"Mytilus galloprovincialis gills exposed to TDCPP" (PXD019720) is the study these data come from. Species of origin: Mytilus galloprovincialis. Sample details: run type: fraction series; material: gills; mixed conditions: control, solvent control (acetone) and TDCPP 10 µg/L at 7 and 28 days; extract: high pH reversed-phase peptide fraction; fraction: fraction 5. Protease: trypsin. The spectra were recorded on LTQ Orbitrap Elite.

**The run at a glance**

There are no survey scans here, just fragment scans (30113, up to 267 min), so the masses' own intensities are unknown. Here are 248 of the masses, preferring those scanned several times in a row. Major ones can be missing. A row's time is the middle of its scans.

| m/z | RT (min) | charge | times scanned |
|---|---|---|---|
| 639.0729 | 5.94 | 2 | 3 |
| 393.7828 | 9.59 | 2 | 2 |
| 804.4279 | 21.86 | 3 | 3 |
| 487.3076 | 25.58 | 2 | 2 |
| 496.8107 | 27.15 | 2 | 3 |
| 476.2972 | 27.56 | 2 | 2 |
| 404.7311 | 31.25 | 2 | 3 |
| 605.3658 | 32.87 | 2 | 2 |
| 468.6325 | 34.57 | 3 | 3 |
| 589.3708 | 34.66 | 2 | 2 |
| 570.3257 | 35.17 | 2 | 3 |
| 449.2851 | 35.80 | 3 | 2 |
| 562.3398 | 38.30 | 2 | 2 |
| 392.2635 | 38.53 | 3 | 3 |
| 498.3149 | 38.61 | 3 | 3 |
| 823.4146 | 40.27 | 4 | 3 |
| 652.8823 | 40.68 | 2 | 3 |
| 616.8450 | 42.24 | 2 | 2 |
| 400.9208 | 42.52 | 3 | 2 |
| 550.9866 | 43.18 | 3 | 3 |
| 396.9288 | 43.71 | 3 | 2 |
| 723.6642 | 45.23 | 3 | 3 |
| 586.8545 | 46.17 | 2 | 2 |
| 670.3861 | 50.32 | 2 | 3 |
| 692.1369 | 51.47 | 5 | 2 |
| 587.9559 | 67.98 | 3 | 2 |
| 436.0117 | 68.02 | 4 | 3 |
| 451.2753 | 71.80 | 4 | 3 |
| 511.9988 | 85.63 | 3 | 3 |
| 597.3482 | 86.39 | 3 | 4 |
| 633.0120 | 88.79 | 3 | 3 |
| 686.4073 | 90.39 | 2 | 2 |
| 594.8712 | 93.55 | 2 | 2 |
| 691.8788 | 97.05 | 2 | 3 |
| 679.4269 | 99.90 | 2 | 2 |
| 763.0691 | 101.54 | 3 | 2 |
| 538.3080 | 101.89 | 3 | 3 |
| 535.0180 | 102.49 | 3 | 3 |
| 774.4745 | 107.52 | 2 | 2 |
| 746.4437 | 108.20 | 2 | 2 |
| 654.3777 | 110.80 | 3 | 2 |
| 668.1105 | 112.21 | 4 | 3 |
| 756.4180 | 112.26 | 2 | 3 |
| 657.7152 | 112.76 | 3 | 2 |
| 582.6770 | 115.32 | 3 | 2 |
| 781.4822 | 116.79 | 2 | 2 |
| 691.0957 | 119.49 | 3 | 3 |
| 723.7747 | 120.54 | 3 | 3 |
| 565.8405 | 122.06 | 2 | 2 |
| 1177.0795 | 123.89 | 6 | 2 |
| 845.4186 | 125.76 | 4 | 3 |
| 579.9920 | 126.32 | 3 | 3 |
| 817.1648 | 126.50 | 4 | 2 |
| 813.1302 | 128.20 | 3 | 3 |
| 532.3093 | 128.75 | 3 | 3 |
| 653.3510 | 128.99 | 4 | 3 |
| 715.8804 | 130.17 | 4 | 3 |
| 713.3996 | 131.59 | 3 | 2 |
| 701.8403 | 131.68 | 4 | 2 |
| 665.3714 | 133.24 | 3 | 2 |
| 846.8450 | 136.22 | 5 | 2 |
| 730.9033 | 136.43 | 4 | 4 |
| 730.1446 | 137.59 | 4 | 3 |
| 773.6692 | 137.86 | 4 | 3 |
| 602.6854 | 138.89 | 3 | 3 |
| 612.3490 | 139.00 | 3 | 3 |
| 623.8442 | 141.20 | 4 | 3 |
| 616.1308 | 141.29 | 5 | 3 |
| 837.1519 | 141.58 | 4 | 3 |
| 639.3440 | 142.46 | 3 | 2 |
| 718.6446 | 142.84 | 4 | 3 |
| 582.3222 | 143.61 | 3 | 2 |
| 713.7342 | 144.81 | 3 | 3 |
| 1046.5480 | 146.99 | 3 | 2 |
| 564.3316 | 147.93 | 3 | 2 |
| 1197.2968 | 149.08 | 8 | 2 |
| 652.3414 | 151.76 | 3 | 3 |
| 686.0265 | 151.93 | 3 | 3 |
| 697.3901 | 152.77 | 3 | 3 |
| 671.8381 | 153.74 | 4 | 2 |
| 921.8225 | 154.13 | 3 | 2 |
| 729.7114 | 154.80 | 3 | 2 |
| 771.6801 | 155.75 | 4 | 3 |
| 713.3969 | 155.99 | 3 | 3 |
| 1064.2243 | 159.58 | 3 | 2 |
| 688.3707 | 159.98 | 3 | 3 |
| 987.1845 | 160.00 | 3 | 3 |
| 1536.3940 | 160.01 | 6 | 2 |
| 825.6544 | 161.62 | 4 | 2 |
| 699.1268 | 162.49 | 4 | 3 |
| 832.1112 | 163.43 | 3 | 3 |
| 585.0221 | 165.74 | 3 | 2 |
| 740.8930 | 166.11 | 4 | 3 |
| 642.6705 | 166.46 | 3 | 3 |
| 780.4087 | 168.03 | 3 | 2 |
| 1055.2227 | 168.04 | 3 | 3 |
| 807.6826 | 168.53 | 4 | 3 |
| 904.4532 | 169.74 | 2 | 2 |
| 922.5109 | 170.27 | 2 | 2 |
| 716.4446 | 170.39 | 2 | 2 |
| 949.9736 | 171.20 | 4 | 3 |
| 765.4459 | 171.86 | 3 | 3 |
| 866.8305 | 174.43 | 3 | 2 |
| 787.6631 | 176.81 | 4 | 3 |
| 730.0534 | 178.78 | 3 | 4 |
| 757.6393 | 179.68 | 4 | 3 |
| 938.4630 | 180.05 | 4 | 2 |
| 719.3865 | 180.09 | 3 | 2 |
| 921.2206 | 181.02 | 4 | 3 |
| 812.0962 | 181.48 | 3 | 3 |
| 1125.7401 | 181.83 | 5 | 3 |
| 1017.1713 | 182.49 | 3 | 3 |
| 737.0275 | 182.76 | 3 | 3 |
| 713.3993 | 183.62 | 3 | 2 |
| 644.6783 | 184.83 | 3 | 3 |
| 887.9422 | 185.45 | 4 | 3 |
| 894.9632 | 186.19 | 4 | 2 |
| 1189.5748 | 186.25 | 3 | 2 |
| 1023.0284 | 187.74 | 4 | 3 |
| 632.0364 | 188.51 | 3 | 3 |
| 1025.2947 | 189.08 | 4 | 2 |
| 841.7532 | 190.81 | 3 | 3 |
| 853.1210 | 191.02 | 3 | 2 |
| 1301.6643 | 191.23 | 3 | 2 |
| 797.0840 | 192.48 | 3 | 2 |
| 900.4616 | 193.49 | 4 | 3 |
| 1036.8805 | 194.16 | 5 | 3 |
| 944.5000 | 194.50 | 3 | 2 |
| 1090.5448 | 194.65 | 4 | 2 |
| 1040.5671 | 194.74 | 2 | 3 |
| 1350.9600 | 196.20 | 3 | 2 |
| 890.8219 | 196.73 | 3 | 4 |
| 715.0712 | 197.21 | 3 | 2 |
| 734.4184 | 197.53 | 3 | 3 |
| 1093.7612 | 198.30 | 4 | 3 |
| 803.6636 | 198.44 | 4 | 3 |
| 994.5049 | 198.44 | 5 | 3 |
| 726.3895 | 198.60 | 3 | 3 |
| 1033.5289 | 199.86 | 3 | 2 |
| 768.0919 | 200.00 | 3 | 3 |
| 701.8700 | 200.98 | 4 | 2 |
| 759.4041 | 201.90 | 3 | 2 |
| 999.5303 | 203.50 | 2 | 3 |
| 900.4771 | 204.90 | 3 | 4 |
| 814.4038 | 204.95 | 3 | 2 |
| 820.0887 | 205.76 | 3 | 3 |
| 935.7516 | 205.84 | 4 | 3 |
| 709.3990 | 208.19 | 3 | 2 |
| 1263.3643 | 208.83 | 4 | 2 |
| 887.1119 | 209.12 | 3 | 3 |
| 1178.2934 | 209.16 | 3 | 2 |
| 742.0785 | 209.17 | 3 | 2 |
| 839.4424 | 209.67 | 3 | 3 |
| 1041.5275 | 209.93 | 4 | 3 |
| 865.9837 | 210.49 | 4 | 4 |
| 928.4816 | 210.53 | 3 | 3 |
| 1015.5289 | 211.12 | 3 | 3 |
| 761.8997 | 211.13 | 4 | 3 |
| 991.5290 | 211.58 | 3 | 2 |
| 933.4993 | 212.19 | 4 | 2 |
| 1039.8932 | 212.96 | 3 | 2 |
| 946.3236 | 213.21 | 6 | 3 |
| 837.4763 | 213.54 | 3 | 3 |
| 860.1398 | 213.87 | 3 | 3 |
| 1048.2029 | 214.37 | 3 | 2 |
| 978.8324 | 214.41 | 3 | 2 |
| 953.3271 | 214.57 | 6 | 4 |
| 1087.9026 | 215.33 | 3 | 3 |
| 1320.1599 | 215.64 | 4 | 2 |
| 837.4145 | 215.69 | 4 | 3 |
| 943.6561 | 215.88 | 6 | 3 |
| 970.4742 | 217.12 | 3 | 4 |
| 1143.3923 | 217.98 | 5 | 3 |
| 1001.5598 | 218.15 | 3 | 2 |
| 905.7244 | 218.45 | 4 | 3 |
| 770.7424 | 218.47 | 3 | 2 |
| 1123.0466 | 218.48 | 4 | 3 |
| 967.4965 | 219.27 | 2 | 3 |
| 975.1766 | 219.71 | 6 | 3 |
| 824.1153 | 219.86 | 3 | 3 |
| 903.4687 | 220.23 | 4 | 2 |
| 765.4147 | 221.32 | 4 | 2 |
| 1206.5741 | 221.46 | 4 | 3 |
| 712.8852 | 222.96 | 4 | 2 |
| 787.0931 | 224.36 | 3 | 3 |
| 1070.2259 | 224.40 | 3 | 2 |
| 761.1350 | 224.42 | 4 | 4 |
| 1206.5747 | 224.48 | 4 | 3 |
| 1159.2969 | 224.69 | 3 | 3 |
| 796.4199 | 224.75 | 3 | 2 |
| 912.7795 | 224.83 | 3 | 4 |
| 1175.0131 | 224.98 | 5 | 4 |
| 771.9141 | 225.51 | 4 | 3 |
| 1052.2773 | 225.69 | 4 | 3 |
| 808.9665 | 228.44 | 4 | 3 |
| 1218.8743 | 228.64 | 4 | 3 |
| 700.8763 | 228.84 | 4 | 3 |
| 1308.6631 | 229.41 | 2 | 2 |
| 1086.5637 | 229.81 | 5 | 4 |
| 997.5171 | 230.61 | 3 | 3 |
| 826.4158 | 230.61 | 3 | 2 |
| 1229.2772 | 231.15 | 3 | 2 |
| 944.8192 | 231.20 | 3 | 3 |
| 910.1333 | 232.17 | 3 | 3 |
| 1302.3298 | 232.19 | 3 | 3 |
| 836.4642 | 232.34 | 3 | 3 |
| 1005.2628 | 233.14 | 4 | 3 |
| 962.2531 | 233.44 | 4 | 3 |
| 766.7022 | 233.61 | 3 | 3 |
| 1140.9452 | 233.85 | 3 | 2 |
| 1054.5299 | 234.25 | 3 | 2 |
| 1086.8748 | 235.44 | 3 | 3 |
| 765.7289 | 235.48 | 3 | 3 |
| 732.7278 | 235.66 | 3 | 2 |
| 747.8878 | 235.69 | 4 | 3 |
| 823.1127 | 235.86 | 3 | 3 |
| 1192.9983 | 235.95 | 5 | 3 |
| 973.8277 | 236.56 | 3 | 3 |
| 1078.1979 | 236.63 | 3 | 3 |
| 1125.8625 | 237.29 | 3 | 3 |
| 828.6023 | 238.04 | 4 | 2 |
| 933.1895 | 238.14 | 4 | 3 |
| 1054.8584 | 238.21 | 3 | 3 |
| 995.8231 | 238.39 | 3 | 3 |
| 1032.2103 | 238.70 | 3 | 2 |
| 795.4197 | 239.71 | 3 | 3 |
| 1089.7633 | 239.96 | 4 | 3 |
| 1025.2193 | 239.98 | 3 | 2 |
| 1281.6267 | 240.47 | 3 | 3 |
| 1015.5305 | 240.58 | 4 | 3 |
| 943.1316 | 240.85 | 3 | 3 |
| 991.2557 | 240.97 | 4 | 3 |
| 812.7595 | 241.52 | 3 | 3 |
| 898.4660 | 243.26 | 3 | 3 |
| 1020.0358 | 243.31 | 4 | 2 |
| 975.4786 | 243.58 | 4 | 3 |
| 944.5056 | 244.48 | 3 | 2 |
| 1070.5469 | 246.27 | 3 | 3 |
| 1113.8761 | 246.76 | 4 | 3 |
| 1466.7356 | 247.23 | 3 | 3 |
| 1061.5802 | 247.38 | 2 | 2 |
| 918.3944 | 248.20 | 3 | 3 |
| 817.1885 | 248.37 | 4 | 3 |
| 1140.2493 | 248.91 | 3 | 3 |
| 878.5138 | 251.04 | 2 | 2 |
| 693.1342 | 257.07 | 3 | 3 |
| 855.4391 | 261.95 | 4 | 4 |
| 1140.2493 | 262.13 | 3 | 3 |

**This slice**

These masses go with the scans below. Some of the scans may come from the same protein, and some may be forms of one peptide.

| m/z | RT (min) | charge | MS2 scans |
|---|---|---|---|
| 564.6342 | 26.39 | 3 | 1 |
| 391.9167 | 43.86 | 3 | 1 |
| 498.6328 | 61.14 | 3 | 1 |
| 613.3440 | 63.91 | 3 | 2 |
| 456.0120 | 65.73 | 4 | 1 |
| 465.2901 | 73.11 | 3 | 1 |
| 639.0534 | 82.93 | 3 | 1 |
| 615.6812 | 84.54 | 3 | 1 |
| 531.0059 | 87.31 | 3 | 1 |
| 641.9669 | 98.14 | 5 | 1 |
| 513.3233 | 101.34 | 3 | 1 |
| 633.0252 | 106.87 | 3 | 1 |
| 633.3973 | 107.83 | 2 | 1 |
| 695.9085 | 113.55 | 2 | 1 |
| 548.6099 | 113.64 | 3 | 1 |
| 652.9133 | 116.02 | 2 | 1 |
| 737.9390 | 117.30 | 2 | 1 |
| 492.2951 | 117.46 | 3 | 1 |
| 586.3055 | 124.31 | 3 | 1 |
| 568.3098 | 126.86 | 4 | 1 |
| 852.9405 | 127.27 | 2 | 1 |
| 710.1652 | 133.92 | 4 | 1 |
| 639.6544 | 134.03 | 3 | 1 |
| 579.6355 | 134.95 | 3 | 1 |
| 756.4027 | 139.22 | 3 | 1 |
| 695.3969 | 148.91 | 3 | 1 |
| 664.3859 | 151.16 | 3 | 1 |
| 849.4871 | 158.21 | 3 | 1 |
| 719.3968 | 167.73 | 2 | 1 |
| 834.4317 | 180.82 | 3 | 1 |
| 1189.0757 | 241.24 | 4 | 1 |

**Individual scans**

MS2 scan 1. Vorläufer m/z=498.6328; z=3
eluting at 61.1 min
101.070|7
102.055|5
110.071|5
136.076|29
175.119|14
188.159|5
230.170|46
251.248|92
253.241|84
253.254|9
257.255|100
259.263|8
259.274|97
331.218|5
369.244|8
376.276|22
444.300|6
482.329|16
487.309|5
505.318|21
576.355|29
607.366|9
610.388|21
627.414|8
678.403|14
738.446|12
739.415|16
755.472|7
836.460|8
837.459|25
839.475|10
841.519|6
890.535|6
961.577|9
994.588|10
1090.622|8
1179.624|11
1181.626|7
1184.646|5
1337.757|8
Labelled peaks:
376.276	y1
505.318	y2
576.355	y3
739.415	y4
627.414	b3
755.472	b4
487.309	y2-H2O
482.329	b2-NH3
610.388	b3-NH3
738.446	b4-NH3
101.070	Imm-Q
102.055	Imm-E
136.076	Imm-Y
230.170	whole tag
Rank 1: [TMT6plex]-RLQQYAEK[TMT6plex]
Probability: 99%
Also possible: n/a
Source protein: Elongation factor 1-beta (MGAL_10B089654, A0A8B6H785)

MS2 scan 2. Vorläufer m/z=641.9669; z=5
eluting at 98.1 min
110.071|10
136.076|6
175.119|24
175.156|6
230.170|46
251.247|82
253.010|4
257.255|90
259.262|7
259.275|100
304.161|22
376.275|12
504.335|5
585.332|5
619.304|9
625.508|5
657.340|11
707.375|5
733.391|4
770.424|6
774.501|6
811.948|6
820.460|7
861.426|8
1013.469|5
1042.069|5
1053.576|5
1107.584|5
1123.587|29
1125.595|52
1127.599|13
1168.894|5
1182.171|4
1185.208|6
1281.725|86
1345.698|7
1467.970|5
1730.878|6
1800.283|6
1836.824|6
Labelled peaks: no assignments
Rank 1: unidentified

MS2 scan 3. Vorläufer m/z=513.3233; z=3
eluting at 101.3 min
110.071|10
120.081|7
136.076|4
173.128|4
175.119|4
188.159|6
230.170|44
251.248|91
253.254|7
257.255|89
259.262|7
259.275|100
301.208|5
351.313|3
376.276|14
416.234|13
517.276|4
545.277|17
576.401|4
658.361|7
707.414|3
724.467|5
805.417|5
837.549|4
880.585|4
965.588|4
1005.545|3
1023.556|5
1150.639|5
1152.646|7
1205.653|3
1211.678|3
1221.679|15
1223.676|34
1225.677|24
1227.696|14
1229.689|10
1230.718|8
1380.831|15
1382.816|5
Labelled peaks:
376.276	y1
301.208	b1
416.234	b2
545.277	b3
658.361	b4
120.081	Imm-F
230.170	whole tag
Rank 1: [TMT6plex]-ADEIFK[TMT6plex]K[TMT6plex]
Probability: 45%
Also possible: [TMT6plex]-ADELFK[TMT6plex]K[TMT6plex] [45%]
Source protein: Endonuclease/exonuclease/phosphatase domain-containing protein (MGAL_10B016284, A0A8B6H3N1)

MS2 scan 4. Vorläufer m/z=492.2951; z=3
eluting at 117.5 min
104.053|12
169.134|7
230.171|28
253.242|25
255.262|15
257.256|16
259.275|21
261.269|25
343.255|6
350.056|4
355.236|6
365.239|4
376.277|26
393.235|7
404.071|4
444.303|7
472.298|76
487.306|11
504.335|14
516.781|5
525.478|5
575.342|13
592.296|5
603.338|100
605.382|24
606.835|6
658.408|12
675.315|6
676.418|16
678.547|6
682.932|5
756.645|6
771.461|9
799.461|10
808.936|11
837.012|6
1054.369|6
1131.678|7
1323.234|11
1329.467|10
Labelled peaks:
376.277	y1
504.335	y2
605.382	y3
676.418	y4
343.255	b1
472.298	b2
603.338	b3
799.461	b5
487.306	y2-NH3
658.408	y4-H2O
444.303	a2
575.342	a3
771.461	a5
104.053	Imm-M
230.171	whole tag
Rank 1: [TMT6plex]-LEMPVATQK[TMT6plex]
Probability: 99%
Also possible: n/a
Source protein: Ropporin-1-like protein (MGAL_10B036629, A0A8B6FG53)

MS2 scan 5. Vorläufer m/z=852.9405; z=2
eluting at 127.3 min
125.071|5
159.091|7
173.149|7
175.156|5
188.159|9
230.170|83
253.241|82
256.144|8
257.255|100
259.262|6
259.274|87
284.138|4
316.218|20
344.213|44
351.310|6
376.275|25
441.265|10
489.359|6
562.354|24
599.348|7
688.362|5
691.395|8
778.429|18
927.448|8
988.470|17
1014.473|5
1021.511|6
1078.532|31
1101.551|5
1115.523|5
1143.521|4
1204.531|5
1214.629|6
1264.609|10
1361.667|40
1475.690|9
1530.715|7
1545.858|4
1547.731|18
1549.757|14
Labelled peaks:
376.275	y1
562.354	y2
691.395	y3
778.429	y4
1021.511	y6
1078.532	y7
1264.609	y8
1361.667	y9
344.213	b1
441.265	b2
927.448	b6
1014.473	b7
1143.521	b8
316.218	a1
599.348	a3
1115.523	a8
159.091	Imm-W
230.170	whole tag
Rank 1: [TMT6plex]-NPWGNESEWK[TMT6plex]
Probability: 99%
Also possible: n/a
Source protein: Calpain, invertebrate (MGAL_10B085742, A0A8B6BV54)

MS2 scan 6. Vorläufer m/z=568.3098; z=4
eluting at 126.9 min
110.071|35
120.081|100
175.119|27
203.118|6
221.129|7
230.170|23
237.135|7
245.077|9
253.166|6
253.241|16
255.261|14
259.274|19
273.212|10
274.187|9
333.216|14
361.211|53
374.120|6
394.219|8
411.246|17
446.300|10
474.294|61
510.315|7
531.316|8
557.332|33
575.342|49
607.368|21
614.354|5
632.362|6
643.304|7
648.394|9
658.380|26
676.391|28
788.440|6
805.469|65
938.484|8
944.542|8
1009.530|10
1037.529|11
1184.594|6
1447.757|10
Labelled peaks:
175.119	y1
274.187	y2
411.246	y3
510.315	y4
607.368	y5
805.469	y7
1447.757	y12
361.211	b1
474.294	b2
575.342	b3
676.391	b4
938.484	b6
394.219	y3-NH3
788.440	y7-NH3
944.542	y8-NH3
557.332	b3-H2O
658.380	b4-H2O
333.216	a1
446.300	a2
648.394	a4
237.135	VH internal
245.077	DE internal
374.120	DEE internal
110.071	Imm-H
120.081	Imm-F
230.170	whole tag
Rank 1: [TMT6plex]-MLTTFDEELRPTPVHVR
Probability: 99%
Also possible: n/a
Source protein: 26S proteasome non-ATPase regulatory subunit 2 (MGAL_10B074769, A0A8B6HPY9)

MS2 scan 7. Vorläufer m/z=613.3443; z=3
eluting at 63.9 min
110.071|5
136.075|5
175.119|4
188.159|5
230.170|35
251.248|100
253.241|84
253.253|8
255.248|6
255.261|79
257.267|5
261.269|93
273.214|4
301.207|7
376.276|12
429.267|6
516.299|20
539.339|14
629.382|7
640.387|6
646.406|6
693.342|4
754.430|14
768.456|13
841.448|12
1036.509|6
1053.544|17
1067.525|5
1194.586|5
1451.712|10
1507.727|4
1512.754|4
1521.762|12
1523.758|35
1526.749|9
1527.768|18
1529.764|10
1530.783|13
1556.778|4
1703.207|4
Labelled peaks:
376.276	y1
539.339	y2
640.387	y3
754.430	y4
1053.544	y7
301.207	b1
429.267	b2
516.299	b3
629.382	b4
1036.509	y7-NH3
768.456	b5-NH3
273.214	a1
136.075	Imm-Y
230.170	whole tag
Rank 1: [TMT6plex]-AQSIRPSDNTYK[TMT6plex]
Probability: 99%
Also possible: n/a
Source protein: Calponin-homology (CH) domain-containing protein (MGAL_10B049291, A0A8B6DES3)

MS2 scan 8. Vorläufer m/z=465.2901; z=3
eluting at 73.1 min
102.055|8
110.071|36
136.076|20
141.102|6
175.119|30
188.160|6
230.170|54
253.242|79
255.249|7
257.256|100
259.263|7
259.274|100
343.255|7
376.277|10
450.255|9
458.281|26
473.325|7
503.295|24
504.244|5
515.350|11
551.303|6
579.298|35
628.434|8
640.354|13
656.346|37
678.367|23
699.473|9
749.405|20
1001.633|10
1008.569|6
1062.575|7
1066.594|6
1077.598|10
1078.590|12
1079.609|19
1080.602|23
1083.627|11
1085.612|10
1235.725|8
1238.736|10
Labelled peaks:
175.119	y1
1001.633	y7
450.255	b2
579.298	b3
678.367	b4
749.405	b5
515.350	y2-NH3
628.434	y3-NH3
699.473	y4-NH3
551.303	a3
102.055	Imm-E
136.076	Imm-Y
230.170	whole tag
Rank 1: [TMT6plex]-YGEVAIK[TMT6plex]R
Probability: 99%
Also possible: n/a
Source protein: 26S proteasome non-ATPase regulatory subunit 2 (MGAL_10B074769, A0A8B6HPY9)

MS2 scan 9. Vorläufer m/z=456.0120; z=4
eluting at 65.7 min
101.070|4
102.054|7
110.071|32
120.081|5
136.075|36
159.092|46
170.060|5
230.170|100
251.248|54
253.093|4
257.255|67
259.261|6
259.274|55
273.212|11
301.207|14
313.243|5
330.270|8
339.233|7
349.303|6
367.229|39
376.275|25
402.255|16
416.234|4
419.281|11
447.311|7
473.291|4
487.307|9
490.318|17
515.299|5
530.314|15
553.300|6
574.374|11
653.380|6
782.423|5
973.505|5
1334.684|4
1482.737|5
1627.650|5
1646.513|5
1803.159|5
Labelled peaks:
376.275	y1
490.318	y2
653.380	y3
782.423	y4
367.229	b1
473.291	y2-NH3
339.233	a1
102.054	Imm-E
110.071	Imm-H
136.075	Imm-Y
159.092	Imm-W
230.170	whole tag
Rank 1: [TMT6plex]-HWEK[TMT6plex]EYNK[TMT6plex]
Probability: 99%
Also possible: n/a
Source protein: Lamin B (MGAL_10B030651, A0A8B6EC67)

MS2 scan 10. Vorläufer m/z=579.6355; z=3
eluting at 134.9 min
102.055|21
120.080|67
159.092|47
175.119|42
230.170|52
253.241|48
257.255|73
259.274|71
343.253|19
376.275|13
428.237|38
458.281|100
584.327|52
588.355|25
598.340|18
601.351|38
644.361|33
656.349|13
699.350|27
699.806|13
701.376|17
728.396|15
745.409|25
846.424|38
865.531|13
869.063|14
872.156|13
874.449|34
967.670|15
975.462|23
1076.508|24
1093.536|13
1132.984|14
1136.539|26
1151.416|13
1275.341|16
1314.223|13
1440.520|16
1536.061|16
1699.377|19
Labelled peaks:
175.119	y1
601.351	y5
1093.536	y9
343.253	b1
458.281	b2
644.361	b3
745.409	b4
874.449	b5
1136.539	b7
428.237	y3-NH3
584.327	y5-NH3
699.350	y6-NH3
846.424	y7-NH3
975.462	y8-NH3
1076.508	y9-NH3
102.055	Imm-E
120.080	Imm-F
159.092	Imm-W
230.170	whole tag
Rank 1: [TMT6plex]-IDWTEFDGVNRR
Probability: 99%
Also possible: n/a
Source protein: Uncharacterized protein (MGAL_10B063965, A0A8B6E9W8)

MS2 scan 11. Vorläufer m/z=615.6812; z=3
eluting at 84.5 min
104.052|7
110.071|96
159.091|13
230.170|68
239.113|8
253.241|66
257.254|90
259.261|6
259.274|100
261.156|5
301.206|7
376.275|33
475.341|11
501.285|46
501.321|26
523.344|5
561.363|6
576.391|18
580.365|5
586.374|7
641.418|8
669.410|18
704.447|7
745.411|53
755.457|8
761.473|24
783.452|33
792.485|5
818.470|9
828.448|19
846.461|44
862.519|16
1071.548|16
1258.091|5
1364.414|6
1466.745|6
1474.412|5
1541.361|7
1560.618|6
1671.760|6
Labelled peaks:
376.275	y1
475.341	y2
576.391	y3
704.447	y4
761.473	y5
862.519	y6
301.206	b1
501.285	b3
745.411	b5
846.461	b6
828.448	b6-H2O
239.113	TH internal
104.052	Imm-M
110.071	Imm-H
230.170	whole tag
Rank 1: [TMT6plex]-AAELMTHTGQTVK[TMT6plex]
Probability: 99%
Also possible: n/a
Source protein: Afadin (MGAL_10B075849, A0A8B6HJJ4)

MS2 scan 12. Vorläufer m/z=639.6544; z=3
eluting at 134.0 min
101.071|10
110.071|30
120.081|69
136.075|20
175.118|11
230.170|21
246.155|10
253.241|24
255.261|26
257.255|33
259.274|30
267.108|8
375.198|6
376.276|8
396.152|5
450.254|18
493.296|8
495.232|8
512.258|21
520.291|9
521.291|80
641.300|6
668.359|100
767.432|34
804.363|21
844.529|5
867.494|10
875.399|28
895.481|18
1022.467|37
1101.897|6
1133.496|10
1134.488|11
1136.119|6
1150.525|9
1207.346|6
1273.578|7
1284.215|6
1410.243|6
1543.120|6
Labelled peaks:
175.118	y1
246.155	y2
375.198	y3
512.258	y4
641.300	y5
804.363	y6
875.399	y7
1022.467	y8
1150.525	y9
450.254	b2
521.291	b3
668.359	b4
767.432	b5
895.481	b6
495.232	y4-NH3
1133.496	y9-NH3
493.296	a3
867.494	a6
267.108	EH internal
396.152	EHE internal
101.071	Imm-Q
110.071	Imm-H
120.081	Imm-F
136.075	Imm-Y
230.170	whole tag
Rank 1: [TMT6plex]-GYAFVQFAYEHEAR
Probability: 99%
Also possible: n/a
Source protein: RRM domain-containing protein (MGAL_10B048552, A0A8B6E7S3)

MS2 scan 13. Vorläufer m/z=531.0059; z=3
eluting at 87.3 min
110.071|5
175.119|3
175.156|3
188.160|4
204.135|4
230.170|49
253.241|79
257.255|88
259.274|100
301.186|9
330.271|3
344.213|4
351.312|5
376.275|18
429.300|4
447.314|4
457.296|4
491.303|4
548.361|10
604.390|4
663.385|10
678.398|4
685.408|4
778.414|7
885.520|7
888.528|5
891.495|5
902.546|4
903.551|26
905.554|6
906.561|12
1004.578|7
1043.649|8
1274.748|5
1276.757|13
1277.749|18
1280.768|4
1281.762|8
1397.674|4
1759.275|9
Labelled peaks:
376.275	y1
447.314	y2
548.361	y3
663.385	y4
778.414	y5
891.495	y6
1004.578	y7
1043.649	b5
429.300	y2-H2O
230.170	whole tag
Rank 1: [TMT6plex]-K[TMT6plex]LLDDTAK[TMT6plex]
Probability: 90%
Also possible: n/a
Source protein: Lamin B (MGAL_10B030651, A0A8B6EC67)

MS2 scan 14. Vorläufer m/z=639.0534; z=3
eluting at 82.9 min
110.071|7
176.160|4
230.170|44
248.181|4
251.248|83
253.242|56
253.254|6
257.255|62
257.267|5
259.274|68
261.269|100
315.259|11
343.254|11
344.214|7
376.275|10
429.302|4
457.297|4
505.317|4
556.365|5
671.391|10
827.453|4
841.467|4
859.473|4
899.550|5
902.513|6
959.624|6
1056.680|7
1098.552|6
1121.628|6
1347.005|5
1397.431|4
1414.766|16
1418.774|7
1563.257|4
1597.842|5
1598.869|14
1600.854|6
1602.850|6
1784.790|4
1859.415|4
Labelled peaks:
376.275	y1
505.317	y2
959.624	y4
1056.680	y5
344.214	b1
457.297	b2
556.365	b3
671.391	b4
859.473	b6
841.467	b6-H2O
429.302	a2
230.170	whole tag
Rank 1: [TMT6plex]-NIVDTSPPK[TMT6plex]EK[TMT6plex]
Probability: 90%
Also possible: n/a
Source protein: MYCBP-associated protein (MGAL_10B006969, A0A8B6BIY8)

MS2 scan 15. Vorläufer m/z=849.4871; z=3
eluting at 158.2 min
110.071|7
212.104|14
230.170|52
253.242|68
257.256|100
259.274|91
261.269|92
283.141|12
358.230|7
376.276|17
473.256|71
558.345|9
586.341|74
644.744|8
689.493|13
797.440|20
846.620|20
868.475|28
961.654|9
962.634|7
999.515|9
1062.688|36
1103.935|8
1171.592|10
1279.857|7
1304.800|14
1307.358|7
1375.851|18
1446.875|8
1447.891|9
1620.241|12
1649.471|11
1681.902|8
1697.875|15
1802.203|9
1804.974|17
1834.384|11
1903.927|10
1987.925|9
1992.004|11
Labelled peaks:
376.276	y1
846.620	y3
961.654	y4
1062.688	y5
1304.800	y7
1375.851	y8
1446.875	y9
358.230	b1
473.256	b2
586.341	b3
797.440	b5
868.475	b6
999.515	b7
1171.592	b9
558.345	a3
283.141	PNA internal
230.170	whole tag
1447.891	y9 iso1
Rank 1: [TMT6plex]-QDLPNAMTAAEITDK[TMT6plex]LK[TMT6plex]
Probability: 99%
Also possible: n/a
Source protein: ADP-ribosylation factor 1 (MGAL_10B027384, A0A8B6D0Q7)

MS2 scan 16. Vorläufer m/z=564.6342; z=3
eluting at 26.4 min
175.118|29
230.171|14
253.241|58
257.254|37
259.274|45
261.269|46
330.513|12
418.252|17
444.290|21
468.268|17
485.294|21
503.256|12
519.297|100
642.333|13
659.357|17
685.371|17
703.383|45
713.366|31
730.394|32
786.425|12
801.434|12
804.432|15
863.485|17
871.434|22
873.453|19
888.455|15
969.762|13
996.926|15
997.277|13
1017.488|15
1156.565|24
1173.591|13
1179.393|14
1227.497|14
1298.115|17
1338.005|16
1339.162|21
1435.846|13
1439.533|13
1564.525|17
Labelled peaks:
175.118	y1
485.294	y4
659.357	y6
730.394	y7
801.434	y8
888.455	y9
1173.591	y12
418.252	b2
519.297	b3
703.383	b5
804.432	b6
468.268	y4-NH3
642.333	y6-NH3
713.366	y7-NH3
871.434	y9-NH3
1156.565	y12-NH3
685.371	b5-H2O
786.425	b6-H2O
873.453	b7-H2O
230.171	whole tag
Rank 1: [TMT6plex]-TSTPSTSAASSPGRR
Probability: 99%
Also possible: n/a
Source protein: Lamin B (MGAL_10B030651, A0A8B6EC67)

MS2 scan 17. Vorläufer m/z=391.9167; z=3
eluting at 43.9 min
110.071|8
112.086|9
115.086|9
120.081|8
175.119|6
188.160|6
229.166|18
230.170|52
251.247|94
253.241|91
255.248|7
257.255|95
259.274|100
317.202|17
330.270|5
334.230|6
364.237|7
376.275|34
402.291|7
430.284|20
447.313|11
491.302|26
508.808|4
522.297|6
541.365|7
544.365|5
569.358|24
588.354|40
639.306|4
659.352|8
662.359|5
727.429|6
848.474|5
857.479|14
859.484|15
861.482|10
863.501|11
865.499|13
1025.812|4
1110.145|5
Labelled peaks: no assignments
Rank 1: unidentified

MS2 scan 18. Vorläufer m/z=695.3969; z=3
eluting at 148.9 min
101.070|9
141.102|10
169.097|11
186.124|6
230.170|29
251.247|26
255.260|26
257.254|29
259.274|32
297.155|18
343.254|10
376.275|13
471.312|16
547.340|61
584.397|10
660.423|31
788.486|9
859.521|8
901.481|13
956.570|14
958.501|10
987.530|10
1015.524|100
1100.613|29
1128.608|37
Labelled peaks:
376.275	y1
547.340	y3
660.423	y4
788.486	y5
859.521	y6
956.570	y7
343.254	b1
471.312	b2
584.397	b3
901.481	b6
958.501	b7
1015.524	b8
1128.608	b9
987.530	a8
1100.613	a9
141.102	PA-CO internal
169.097	PA internal
297.155	PAQ internal
101.070	Imm-Q
230.170	whole tag
Rank 1: [TMT6plex]-IQLSDDGGLPAQLGNK[TMT6plex]
Probability: 99%
Also possible: n/a
Source protein: Calcium-transporting ATPase (MGAL_10B079547, A0A8B6CYD5)

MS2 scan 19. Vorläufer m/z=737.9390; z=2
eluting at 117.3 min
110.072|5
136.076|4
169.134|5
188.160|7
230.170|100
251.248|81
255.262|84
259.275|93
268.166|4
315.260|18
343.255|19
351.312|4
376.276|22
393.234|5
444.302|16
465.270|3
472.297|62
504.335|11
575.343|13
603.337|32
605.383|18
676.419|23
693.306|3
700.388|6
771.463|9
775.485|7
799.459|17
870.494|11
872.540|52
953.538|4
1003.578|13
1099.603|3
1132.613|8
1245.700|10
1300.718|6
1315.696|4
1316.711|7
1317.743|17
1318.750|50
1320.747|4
Same neutral mass as scan 4, in a different charge state and at about the same time. Shared peaks include that scan's b1, b2, b3, b5, y1, y2, y3 and y4.
Labelled peaks:
376.276	y1
504.335	y2
605.383	y3
676.419	y4
775.485	y5
872.540	y6
1003.578	y7
1132.613	y8
343.255	b1
472.297	b2
603.337	b3
700.388	b4
799.459	b5
870.494	b6
1099.603	b8
953.538	b7-H2O
315.260	a1
444.302	a2
575.343	a3
771.463	a5
268.166	PVA internal
230.170	whole tag
Rank 1: [TMT6plex]-LEMPVATQK[TMT6plex]
Probability: 99%
Also possible: n/a
Source protein: Ropporin-1-like protein (MGAL_10B036629, A0A8B6FG53)

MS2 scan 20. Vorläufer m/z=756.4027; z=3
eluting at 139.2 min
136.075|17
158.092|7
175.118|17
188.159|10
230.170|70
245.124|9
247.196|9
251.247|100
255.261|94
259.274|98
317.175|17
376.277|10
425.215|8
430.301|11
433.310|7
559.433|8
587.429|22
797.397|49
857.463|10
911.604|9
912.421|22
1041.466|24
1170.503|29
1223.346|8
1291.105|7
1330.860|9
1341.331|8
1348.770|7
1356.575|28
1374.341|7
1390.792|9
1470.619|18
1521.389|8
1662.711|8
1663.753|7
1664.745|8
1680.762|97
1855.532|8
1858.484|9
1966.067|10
Labelled peaks:
175.118	y1
425.215	y3
797.397	y6
912.421	y7
1041.466	y8
1170.503	y9
1356.575	y10
1470.619	y11
1680.762	y13
587.429	b1
911.604	b4
158.092	y1-NH3
245.124	y2-NH3
1663.753	y13-NH3
559.433	a1
136.075	Imm-Y
230.170	whole tag
1664.745	y13-NH3 iso1
Rank 1: [TMT6plex]-K[TMT6plex]PLNWEEDMQLYSR
Probability: 99%
Also possible: n/a
Source protein: Ciliogenesis-associated TTC17-interacting protein (MGAL_10B050850, A0A8B6ELN6)

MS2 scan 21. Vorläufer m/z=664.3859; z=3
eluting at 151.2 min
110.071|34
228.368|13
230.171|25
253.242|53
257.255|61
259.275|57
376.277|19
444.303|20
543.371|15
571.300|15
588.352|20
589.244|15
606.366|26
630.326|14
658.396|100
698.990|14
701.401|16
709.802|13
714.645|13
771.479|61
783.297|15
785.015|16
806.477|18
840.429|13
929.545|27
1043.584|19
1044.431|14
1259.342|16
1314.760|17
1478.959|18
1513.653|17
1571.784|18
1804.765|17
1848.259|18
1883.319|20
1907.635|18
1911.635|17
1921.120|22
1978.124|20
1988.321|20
Labelled peaks:
376.277	y1
606.366	y3
806.477	y5
444.303	b2
543.371	b3
658.396	b4
771.479	b5
929.545	b7
1043.584	b8
588.352	y3-H2O
230.171	whole tag
Rank 1: [TMT6plex]-TLVDLTGNAASIETK[TMT6plex]
Probability: 99%
Also possible: n/a
Source protein: RRM domain-containing protein (MGAL_10B048552, A0A8B6E7S3)

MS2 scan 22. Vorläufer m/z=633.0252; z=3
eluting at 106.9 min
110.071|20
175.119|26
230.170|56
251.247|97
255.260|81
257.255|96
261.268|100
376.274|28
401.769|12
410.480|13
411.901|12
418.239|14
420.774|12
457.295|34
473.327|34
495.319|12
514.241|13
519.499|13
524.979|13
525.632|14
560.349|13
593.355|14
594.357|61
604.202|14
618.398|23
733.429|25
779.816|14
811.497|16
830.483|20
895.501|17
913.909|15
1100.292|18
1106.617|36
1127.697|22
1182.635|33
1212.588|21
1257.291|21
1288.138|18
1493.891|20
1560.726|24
Labelled peaks:
376.274	y1
618.398	y3
733.429	y4
830.483	y5
457.295	b2
594.357	b3
895.501	b6
110.071	Imm-H
230.170	whole tag
Rank 1: [TMT6plex]-INHVAMATPDIEK[TMT6plex]
Probability: 99%
Also possible: n/a
Source protein: Methylmalonyl-CoA epimerase, mitochondrial (MGAL_10B055884, A0A8B6GJD7)

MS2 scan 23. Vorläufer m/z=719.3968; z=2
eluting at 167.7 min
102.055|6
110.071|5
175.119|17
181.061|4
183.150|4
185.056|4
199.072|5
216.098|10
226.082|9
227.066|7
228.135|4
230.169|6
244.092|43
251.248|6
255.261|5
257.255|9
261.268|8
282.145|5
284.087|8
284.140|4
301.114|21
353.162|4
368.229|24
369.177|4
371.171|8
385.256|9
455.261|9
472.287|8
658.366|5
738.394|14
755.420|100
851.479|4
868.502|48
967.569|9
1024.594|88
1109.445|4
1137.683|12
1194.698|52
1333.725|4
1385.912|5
Labelled peaks:
175.119	y1
385.256	y3
472.287	y4
658.366	y5
755.420	y6
868.502	y7
967.569	y8
1024.594	y9
1137.683	y10
1194.698	y11
244.092	b2
301.114	b3
368.229	y3-NH3
455.261	y4-NH3
738.394	y6-NH3
851.479	y7-NH3
226.082	b2-H2O
227.066	b2-NH3
284.087	b3-NH3
216.098	a2
228.135	GLG internal
284.140	PW internal
353.162	PWS-H2O internal
371.171	PWS internal
102.055	Imm-E
Rank 1: NEGLGVLPWSPLR
Probability: 99%
Also possible: n/a
Source protein: NADP-dependent oxidoreductase domain-containing protein (MGAL_10B063621, A0A8B6GN13)

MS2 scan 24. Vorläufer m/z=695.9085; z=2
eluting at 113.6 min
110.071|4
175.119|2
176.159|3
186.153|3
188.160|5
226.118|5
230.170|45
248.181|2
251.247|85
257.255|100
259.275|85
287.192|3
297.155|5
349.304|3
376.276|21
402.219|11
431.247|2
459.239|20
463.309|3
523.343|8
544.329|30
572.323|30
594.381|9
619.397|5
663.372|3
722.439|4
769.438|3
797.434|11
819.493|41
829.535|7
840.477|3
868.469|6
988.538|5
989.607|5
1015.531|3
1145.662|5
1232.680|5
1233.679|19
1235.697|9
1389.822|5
Labelled peaks:
376.276	y1
523.343	y2
594.381	y3
722.439	y4
819.493	y5
287.192	b1
402.219	b2
459.239	b3
572.323	b4
797.434	b6
868.469	b7
1015.531	b8
431.247	a3
544.329	a4
769.438	a6
840.477	a7
297.155	PQA internal
230.170	whole tag
Rank 1: [TMT6plex]-GDGLPQAFK[TMT6plex]
Probability: 99%
Also possible: n/a
Source protein: Uncharacterized protein (MGAL_10B063965, A0A8B6E9W8)

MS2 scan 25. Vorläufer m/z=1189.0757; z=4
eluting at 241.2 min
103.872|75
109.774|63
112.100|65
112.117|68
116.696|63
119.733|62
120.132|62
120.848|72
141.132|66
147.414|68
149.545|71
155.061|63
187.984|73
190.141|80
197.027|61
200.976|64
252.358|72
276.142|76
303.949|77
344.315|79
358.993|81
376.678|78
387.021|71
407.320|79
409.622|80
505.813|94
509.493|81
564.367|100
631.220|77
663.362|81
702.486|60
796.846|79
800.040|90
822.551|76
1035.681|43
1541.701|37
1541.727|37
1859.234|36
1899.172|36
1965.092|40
Labelled peaks: no assignments
Rank 1: not identified

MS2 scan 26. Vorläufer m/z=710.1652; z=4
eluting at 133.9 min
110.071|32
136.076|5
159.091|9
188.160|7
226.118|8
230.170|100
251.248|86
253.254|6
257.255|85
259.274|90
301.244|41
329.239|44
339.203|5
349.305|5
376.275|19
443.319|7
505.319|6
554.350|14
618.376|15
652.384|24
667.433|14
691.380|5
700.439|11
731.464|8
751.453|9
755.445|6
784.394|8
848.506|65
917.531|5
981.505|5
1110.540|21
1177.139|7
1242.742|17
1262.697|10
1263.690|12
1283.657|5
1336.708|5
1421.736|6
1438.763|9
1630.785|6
Labelled peaks:
376.275	y1
505.319	y2
652.384	y3
751.453	y4
848.506	y5
700.439	y8++
329.239	b1
554.350	b3
667.433	b4
1438.763	b10
1421.736	b10-NH3
301.244	a1
339.203	PQL internal
230.170	whole tag
Rank 1: [TMT6plex]-VPQLIERDEEPPK[TMT6plex]PVFEK[TMT6plex]
Probability: 99%
Also possible: n/a
Source protein: Ciliogenesis-associated TTC17-interacting protein (MGAL_10B050850, A0A8B6ELN6)

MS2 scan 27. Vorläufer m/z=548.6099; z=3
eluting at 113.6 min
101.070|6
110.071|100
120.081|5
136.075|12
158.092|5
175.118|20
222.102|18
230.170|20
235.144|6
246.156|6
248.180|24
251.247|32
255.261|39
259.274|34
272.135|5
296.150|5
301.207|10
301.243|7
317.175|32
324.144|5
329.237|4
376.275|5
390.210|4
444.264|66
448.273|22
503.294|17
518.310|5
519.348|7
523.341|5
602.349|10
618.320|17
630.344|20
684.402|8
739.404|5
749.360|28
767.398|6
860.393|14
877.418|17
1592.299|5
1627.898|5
Labelled peaks:
175.118	y1
390.210	y3
503.294	y4
618.320	y5
749.360	y6
877.418	y7
329.237	b1
444.264	b2
630.344	b3
767.398	b4
158.092	y1-NH3
272.135	y2-NH3
860.393	y7-NH3
301.243	a1
602.349	a3
739.404	a4
296.150	WH-CO internal
324.144	WH internal
101.070	Imm-Q
110.071	Imm-H
230.170	whole tag
Rank 1: [TMT6plex]-VDWHQMDLTNR
Probability: 99%
Also possible: n/a
Source protein: Glycine dehydrogenase (MGAL_10B004115, A0A8B6END4)

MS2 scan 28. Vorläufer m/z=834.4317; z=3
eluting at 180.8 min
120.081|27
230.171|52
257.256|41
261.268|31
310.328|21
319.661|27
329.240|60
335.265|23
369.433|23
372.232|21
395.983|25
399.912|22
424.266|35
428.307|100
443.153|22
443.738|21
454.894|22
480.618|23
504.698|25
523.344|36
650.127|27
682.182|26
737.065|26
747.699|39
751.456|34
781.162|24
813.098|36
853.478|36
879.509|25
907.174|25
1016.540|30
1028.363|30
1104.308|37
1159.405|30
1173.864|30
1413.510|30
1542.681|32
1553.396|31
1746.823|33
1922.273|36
Labelled peaks:
523.344	y2
853.478	y5
1016.540	y6
329.240	b1
428.307	b2
751.456	b5
879.509	b6
120.081	Imm-F
230.171	whole tag
Rank 1: [TMT6plex]-VVPPEQNFTDEYC[Carbamidomethyl]GLFK[TMT6plex]
Probability: 90%
Also possible: n/a
Source protein: Calpain, invertebrate (MGAL_10B085742, A0A8B6BV54)

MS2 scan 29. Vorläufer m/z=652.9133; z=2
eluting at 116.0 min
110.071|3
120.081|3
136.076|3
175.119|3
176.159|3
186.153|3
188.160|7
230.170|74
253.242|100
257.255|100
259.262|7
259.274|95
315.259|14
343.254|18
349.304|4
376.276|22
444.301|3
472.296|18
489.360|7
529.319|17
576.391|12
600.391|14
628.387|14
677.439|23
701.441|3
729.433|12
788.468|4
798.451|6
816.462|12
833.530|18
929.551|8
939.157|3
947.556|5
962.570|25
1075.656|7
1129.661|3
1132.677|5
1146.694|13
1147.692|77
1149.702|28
Labelled peaks:
376.276	y1
489.360	y2
576.391	y3
677.439	y4
833.530	y6
962.570	y7
343.254	b1
472.296	b2
529.319	b3
628.387	b4
729.433	b5
816.462	b6
929.551	b7
798.451	b6-H2O
315.259	a1
444.301	a2
600.391	a4
701.441	a5
788.468	a6
230.170	whole tag
Rank 1: [TMT6plex]-IEGVTSLK[TMT6plex]
Probability: 99%
Also possible: n/a
Source protein: Large ribosomal subunit protein eL33 (MGAL_10B075712, A0A8B6D618)

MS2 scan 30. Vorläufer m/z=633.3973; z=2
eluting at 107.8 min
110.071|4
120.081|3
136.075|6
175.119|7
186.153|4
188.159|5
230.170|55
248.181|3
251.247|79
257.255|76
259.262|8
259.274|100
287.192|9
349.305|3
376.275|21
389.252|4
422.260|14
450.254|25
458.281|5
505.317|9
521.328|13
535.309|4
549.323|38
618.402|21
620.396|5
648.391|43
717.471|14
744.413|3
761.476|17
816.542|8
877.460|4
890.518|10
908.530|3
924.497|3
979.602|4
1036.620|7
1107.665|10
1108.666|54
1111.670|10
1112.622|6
Labelled peaks:
376.275	y1
505.317	y2
618.402	y3
717.471	y4
816.542	y5
979.602	y6
287.192	b1
450.254	b2
549.323	b3
648.391	b4
761.476	b5
890.518	b6
422.260	a2
521.328	a3
620.396	a4
136.075	Imm-Y
230.170	whole tag
Rank 1: [TMT6plex]-GYVVIEK[TMT6plex]
Probability: 99%
Also possible: n/a
Source protein: Uncharacterized protein (MGAL_10B063965, A0A8B6E9W8)

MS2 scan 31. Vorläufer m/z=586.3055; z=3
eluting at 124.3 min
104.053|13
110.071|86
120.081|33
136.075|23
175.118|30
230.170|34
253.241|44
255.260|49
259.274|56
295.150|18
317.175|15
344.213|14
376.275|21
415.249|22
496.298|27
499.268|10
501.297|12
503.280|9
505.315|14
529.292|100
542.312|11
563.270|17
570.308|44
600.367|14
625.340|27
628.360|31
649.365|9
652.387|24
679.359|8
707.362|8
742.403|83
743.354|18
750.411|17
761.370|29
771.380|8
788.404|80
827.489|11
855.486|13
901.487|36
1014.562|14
Labelled peaks: no assignments
Rank 1: no reliable match

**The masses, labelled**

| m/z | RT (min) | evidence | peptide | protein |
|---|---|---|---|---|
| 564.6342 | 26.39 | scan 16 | [TMT6plex]-TSTPSTSAASSPGRR | Lamin B (A0A8B6EC67) |
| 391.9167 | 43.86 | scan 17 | no label | - |
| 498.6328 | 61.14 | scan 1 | [TMT6plex]-RLQQYAEK[TMT6plex] | Elongation factor 1-beta (A0A8B6H785) |
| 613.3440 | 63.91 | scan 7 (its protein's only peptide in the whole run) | [TMT6plex]-AQSIRPSDNTYK[TMT6plex] | Calponin-homology (CH) domain-containing protein (A0A8B6DES3) (rests on one peptide) |
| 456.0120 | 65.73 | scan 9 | [TMT6plex]-HWEK[TMT6plex]EYNK[TMT6plex] | Lamin B (A0A8B6EC67) |
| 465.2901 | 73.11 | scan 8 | [TMT6plex]-YGEVAIK[TMT6plex]R | 26S proteasome non-ATPase regulatory subunit 2 (A0A8B6HPY9) |
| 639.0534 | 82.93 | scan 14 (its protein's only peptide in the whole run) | [TMT6plex]-NIVDTSPPK[TMT6plex]EK[TMT6plex] | MYCBP-associated protein (A0A8B6BIY8) (rests on one peptide) |
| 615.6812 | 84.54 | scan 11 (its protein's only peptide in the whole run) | [TMT6plex]-AAELMTHTGQTVK[TMT6plex] | Afadin (A0A8B6HJJ4) (rests on one peptide) |
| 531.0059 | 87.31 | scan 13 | [TMT6plex]-K[TMT6plex]LLDDTAK[TMT6plex] | Lamin B (A0A8B6EC67) |
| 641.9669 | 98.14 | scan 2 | no label | - |
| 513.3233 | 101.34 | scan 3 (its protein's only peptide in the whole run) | [TMT6plex]-ADEIFK[TMT6plex]K[TMT6plex] (I or L uncertain) | Endonuclease/exonuclease/phosphatase domain-containing protein (A0A8B6H3N1) (rests on one peptide) |
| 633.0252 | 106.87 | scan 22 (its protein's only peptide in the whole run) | [TMT6plex]-INHVAMATPDIEK[TMT6plex] | Methylmalonyl-CoA epimerase, mitochondrial (A0A8B6GJD7) (rests on one peptide) |
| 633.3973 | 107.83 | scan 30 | [TMT6plex]-GYVVIEK[TMT6plex] | Uncharacterized protein (A0A8B6E9W8) |
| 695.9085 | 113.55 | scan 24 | [TMT6plex]-GDGLPQAFK[TMT6plex] | Uncharacterized protein (A0A8B6E9W8) |
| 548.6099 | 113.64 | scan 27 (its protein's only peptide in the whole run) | [TMT6plex]-VDWHQMDLTNR | Glycine dehydrogenase (A0A8B6END4) (rests on one peptide) |
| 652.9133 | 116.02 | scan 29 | [TMT6plex]-IEGVTSLK[TMT6plex] | Large ribosomal subunit protein eL33 (A0A8B6D618) |
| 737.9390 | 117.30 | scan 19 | [TMT6plex]-LEMPVATQK[TMT6plex] | Ropporin-1-like protein (A0A8B6FG53) |
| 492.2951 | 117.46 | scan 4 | [TMT6plex]-LEMPVATQK[TMT6plex] | Ropporin-1-like protein (A0A8B6FG53) |
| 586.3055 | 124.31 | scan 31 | no label | - |
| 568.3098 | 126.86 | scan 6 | [TMT6plex]-MLTTFDEELRPTPVHVR | 26S proteasome non-ATPase regulatory subunit 2 (A0A8B6HPY9) |
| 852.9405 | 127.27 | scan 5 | [TMT6plex]-NPWGNESEWK[TMT6plex] | Calpain, invertebrate (A0A8B6BV54) |
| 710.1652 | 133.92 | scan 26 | [TMT6plex]-VPQLIERDEEPPK[TMT6plex]PVFEK[TMT6plex] | Ciliogenesis-associated TTC17-interacting protein (A0A8B6ELN6) |
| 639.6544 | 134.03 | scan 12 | [TMT6plex]-GYAFVQFAYEHEAR | RRM domain-containing protein (A0A8B6E7S3) |
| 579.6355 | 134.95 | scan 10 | [TMT6plex]-IDWTEFDGVNRR | Uncharacterized protein (A0A8B6E9W8) |
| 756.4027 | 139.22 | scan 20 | [TMT6plex]-K[TMT6plex]PLNWEEDMQLYSR | Ciliogenesis-associated TTC17-interacting protein (A0A8B6ELN6) |
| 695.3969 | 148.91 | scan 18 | [TMT6plex]-IQLSDDGGLPAQLGNK[TMT6plex] | Calcium-transporting ATPase (A0A8B6CYD5) |
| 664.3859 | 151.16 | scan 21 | [TMT6plex]-TLVDLTGNAASIETK[TMT6plex] | RRM domain-containing protein (A0A8B6E7S3) |
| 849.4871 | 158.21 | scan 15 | [TMT6plex]-QDLPNAMTAAEITDK[TMT6plex]LK[TMT6plex] | ADP-ribosylation factor 1 (A0A8B6D0Q7) |
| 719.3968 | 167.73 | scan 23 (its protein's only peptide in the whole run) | NEGLGVLPWSPLR | NADP-dependent oxidoreductase domain-containing protein (A0A8B6GN13) (rests on one peptide) |
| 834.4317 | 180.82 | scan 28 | [TMT6plex]-VVPPEQNFTDEYC[Carbamidomethyl]GLFK[TMT6plex] | Calpain, invertebrate (A0A8B6BV54) |
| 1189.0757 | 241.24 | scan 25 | no label | - |

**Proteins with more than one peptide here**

- Scans 5 and 28: 2 peptides of Calpain, invertebrate (MGAL_10B085742, A0A8B6BV54). These scans cover residues 21-37 and 186-195 of its 410 residues.
- Scans 6 and 8: 2 peptides of 26S proteasome non-ATPase regulatory subunit 2 (MGAL_10B074769, A0A8B6HPY9). These scans cover residues 674-681 and 822-838 of its 901 residues.
- Scans 9, 13 and 16: 3 peptides of Lamin B (MGAL_10B030651, A0A8B6EC67). These scans cover residues 22-36, 109-116 and 176-183 of its 806 residues.
- Scans 10, 24 and 30: 3 peptides of Uncharacterized protein (MGAL_10B063965, A0A8B6E9W8). These scans cover residues 46-52, 113-121 and 305-316 of its 373 residues.
- Scans 12 and 21: 2 peptides of RRM domain-containing protein (MGAL_10B048552, A0A8B6E7S3). These scans cover residues 105-118 and 190-204 of its 379 residues.
- Scans 20 and 26: 2 peptides of Ciliogenesis-associated TTC17-interacting protein (MGAL_10B050850, A0A8B6ELN6). These scans cover residues 273-304 of its 392 residues.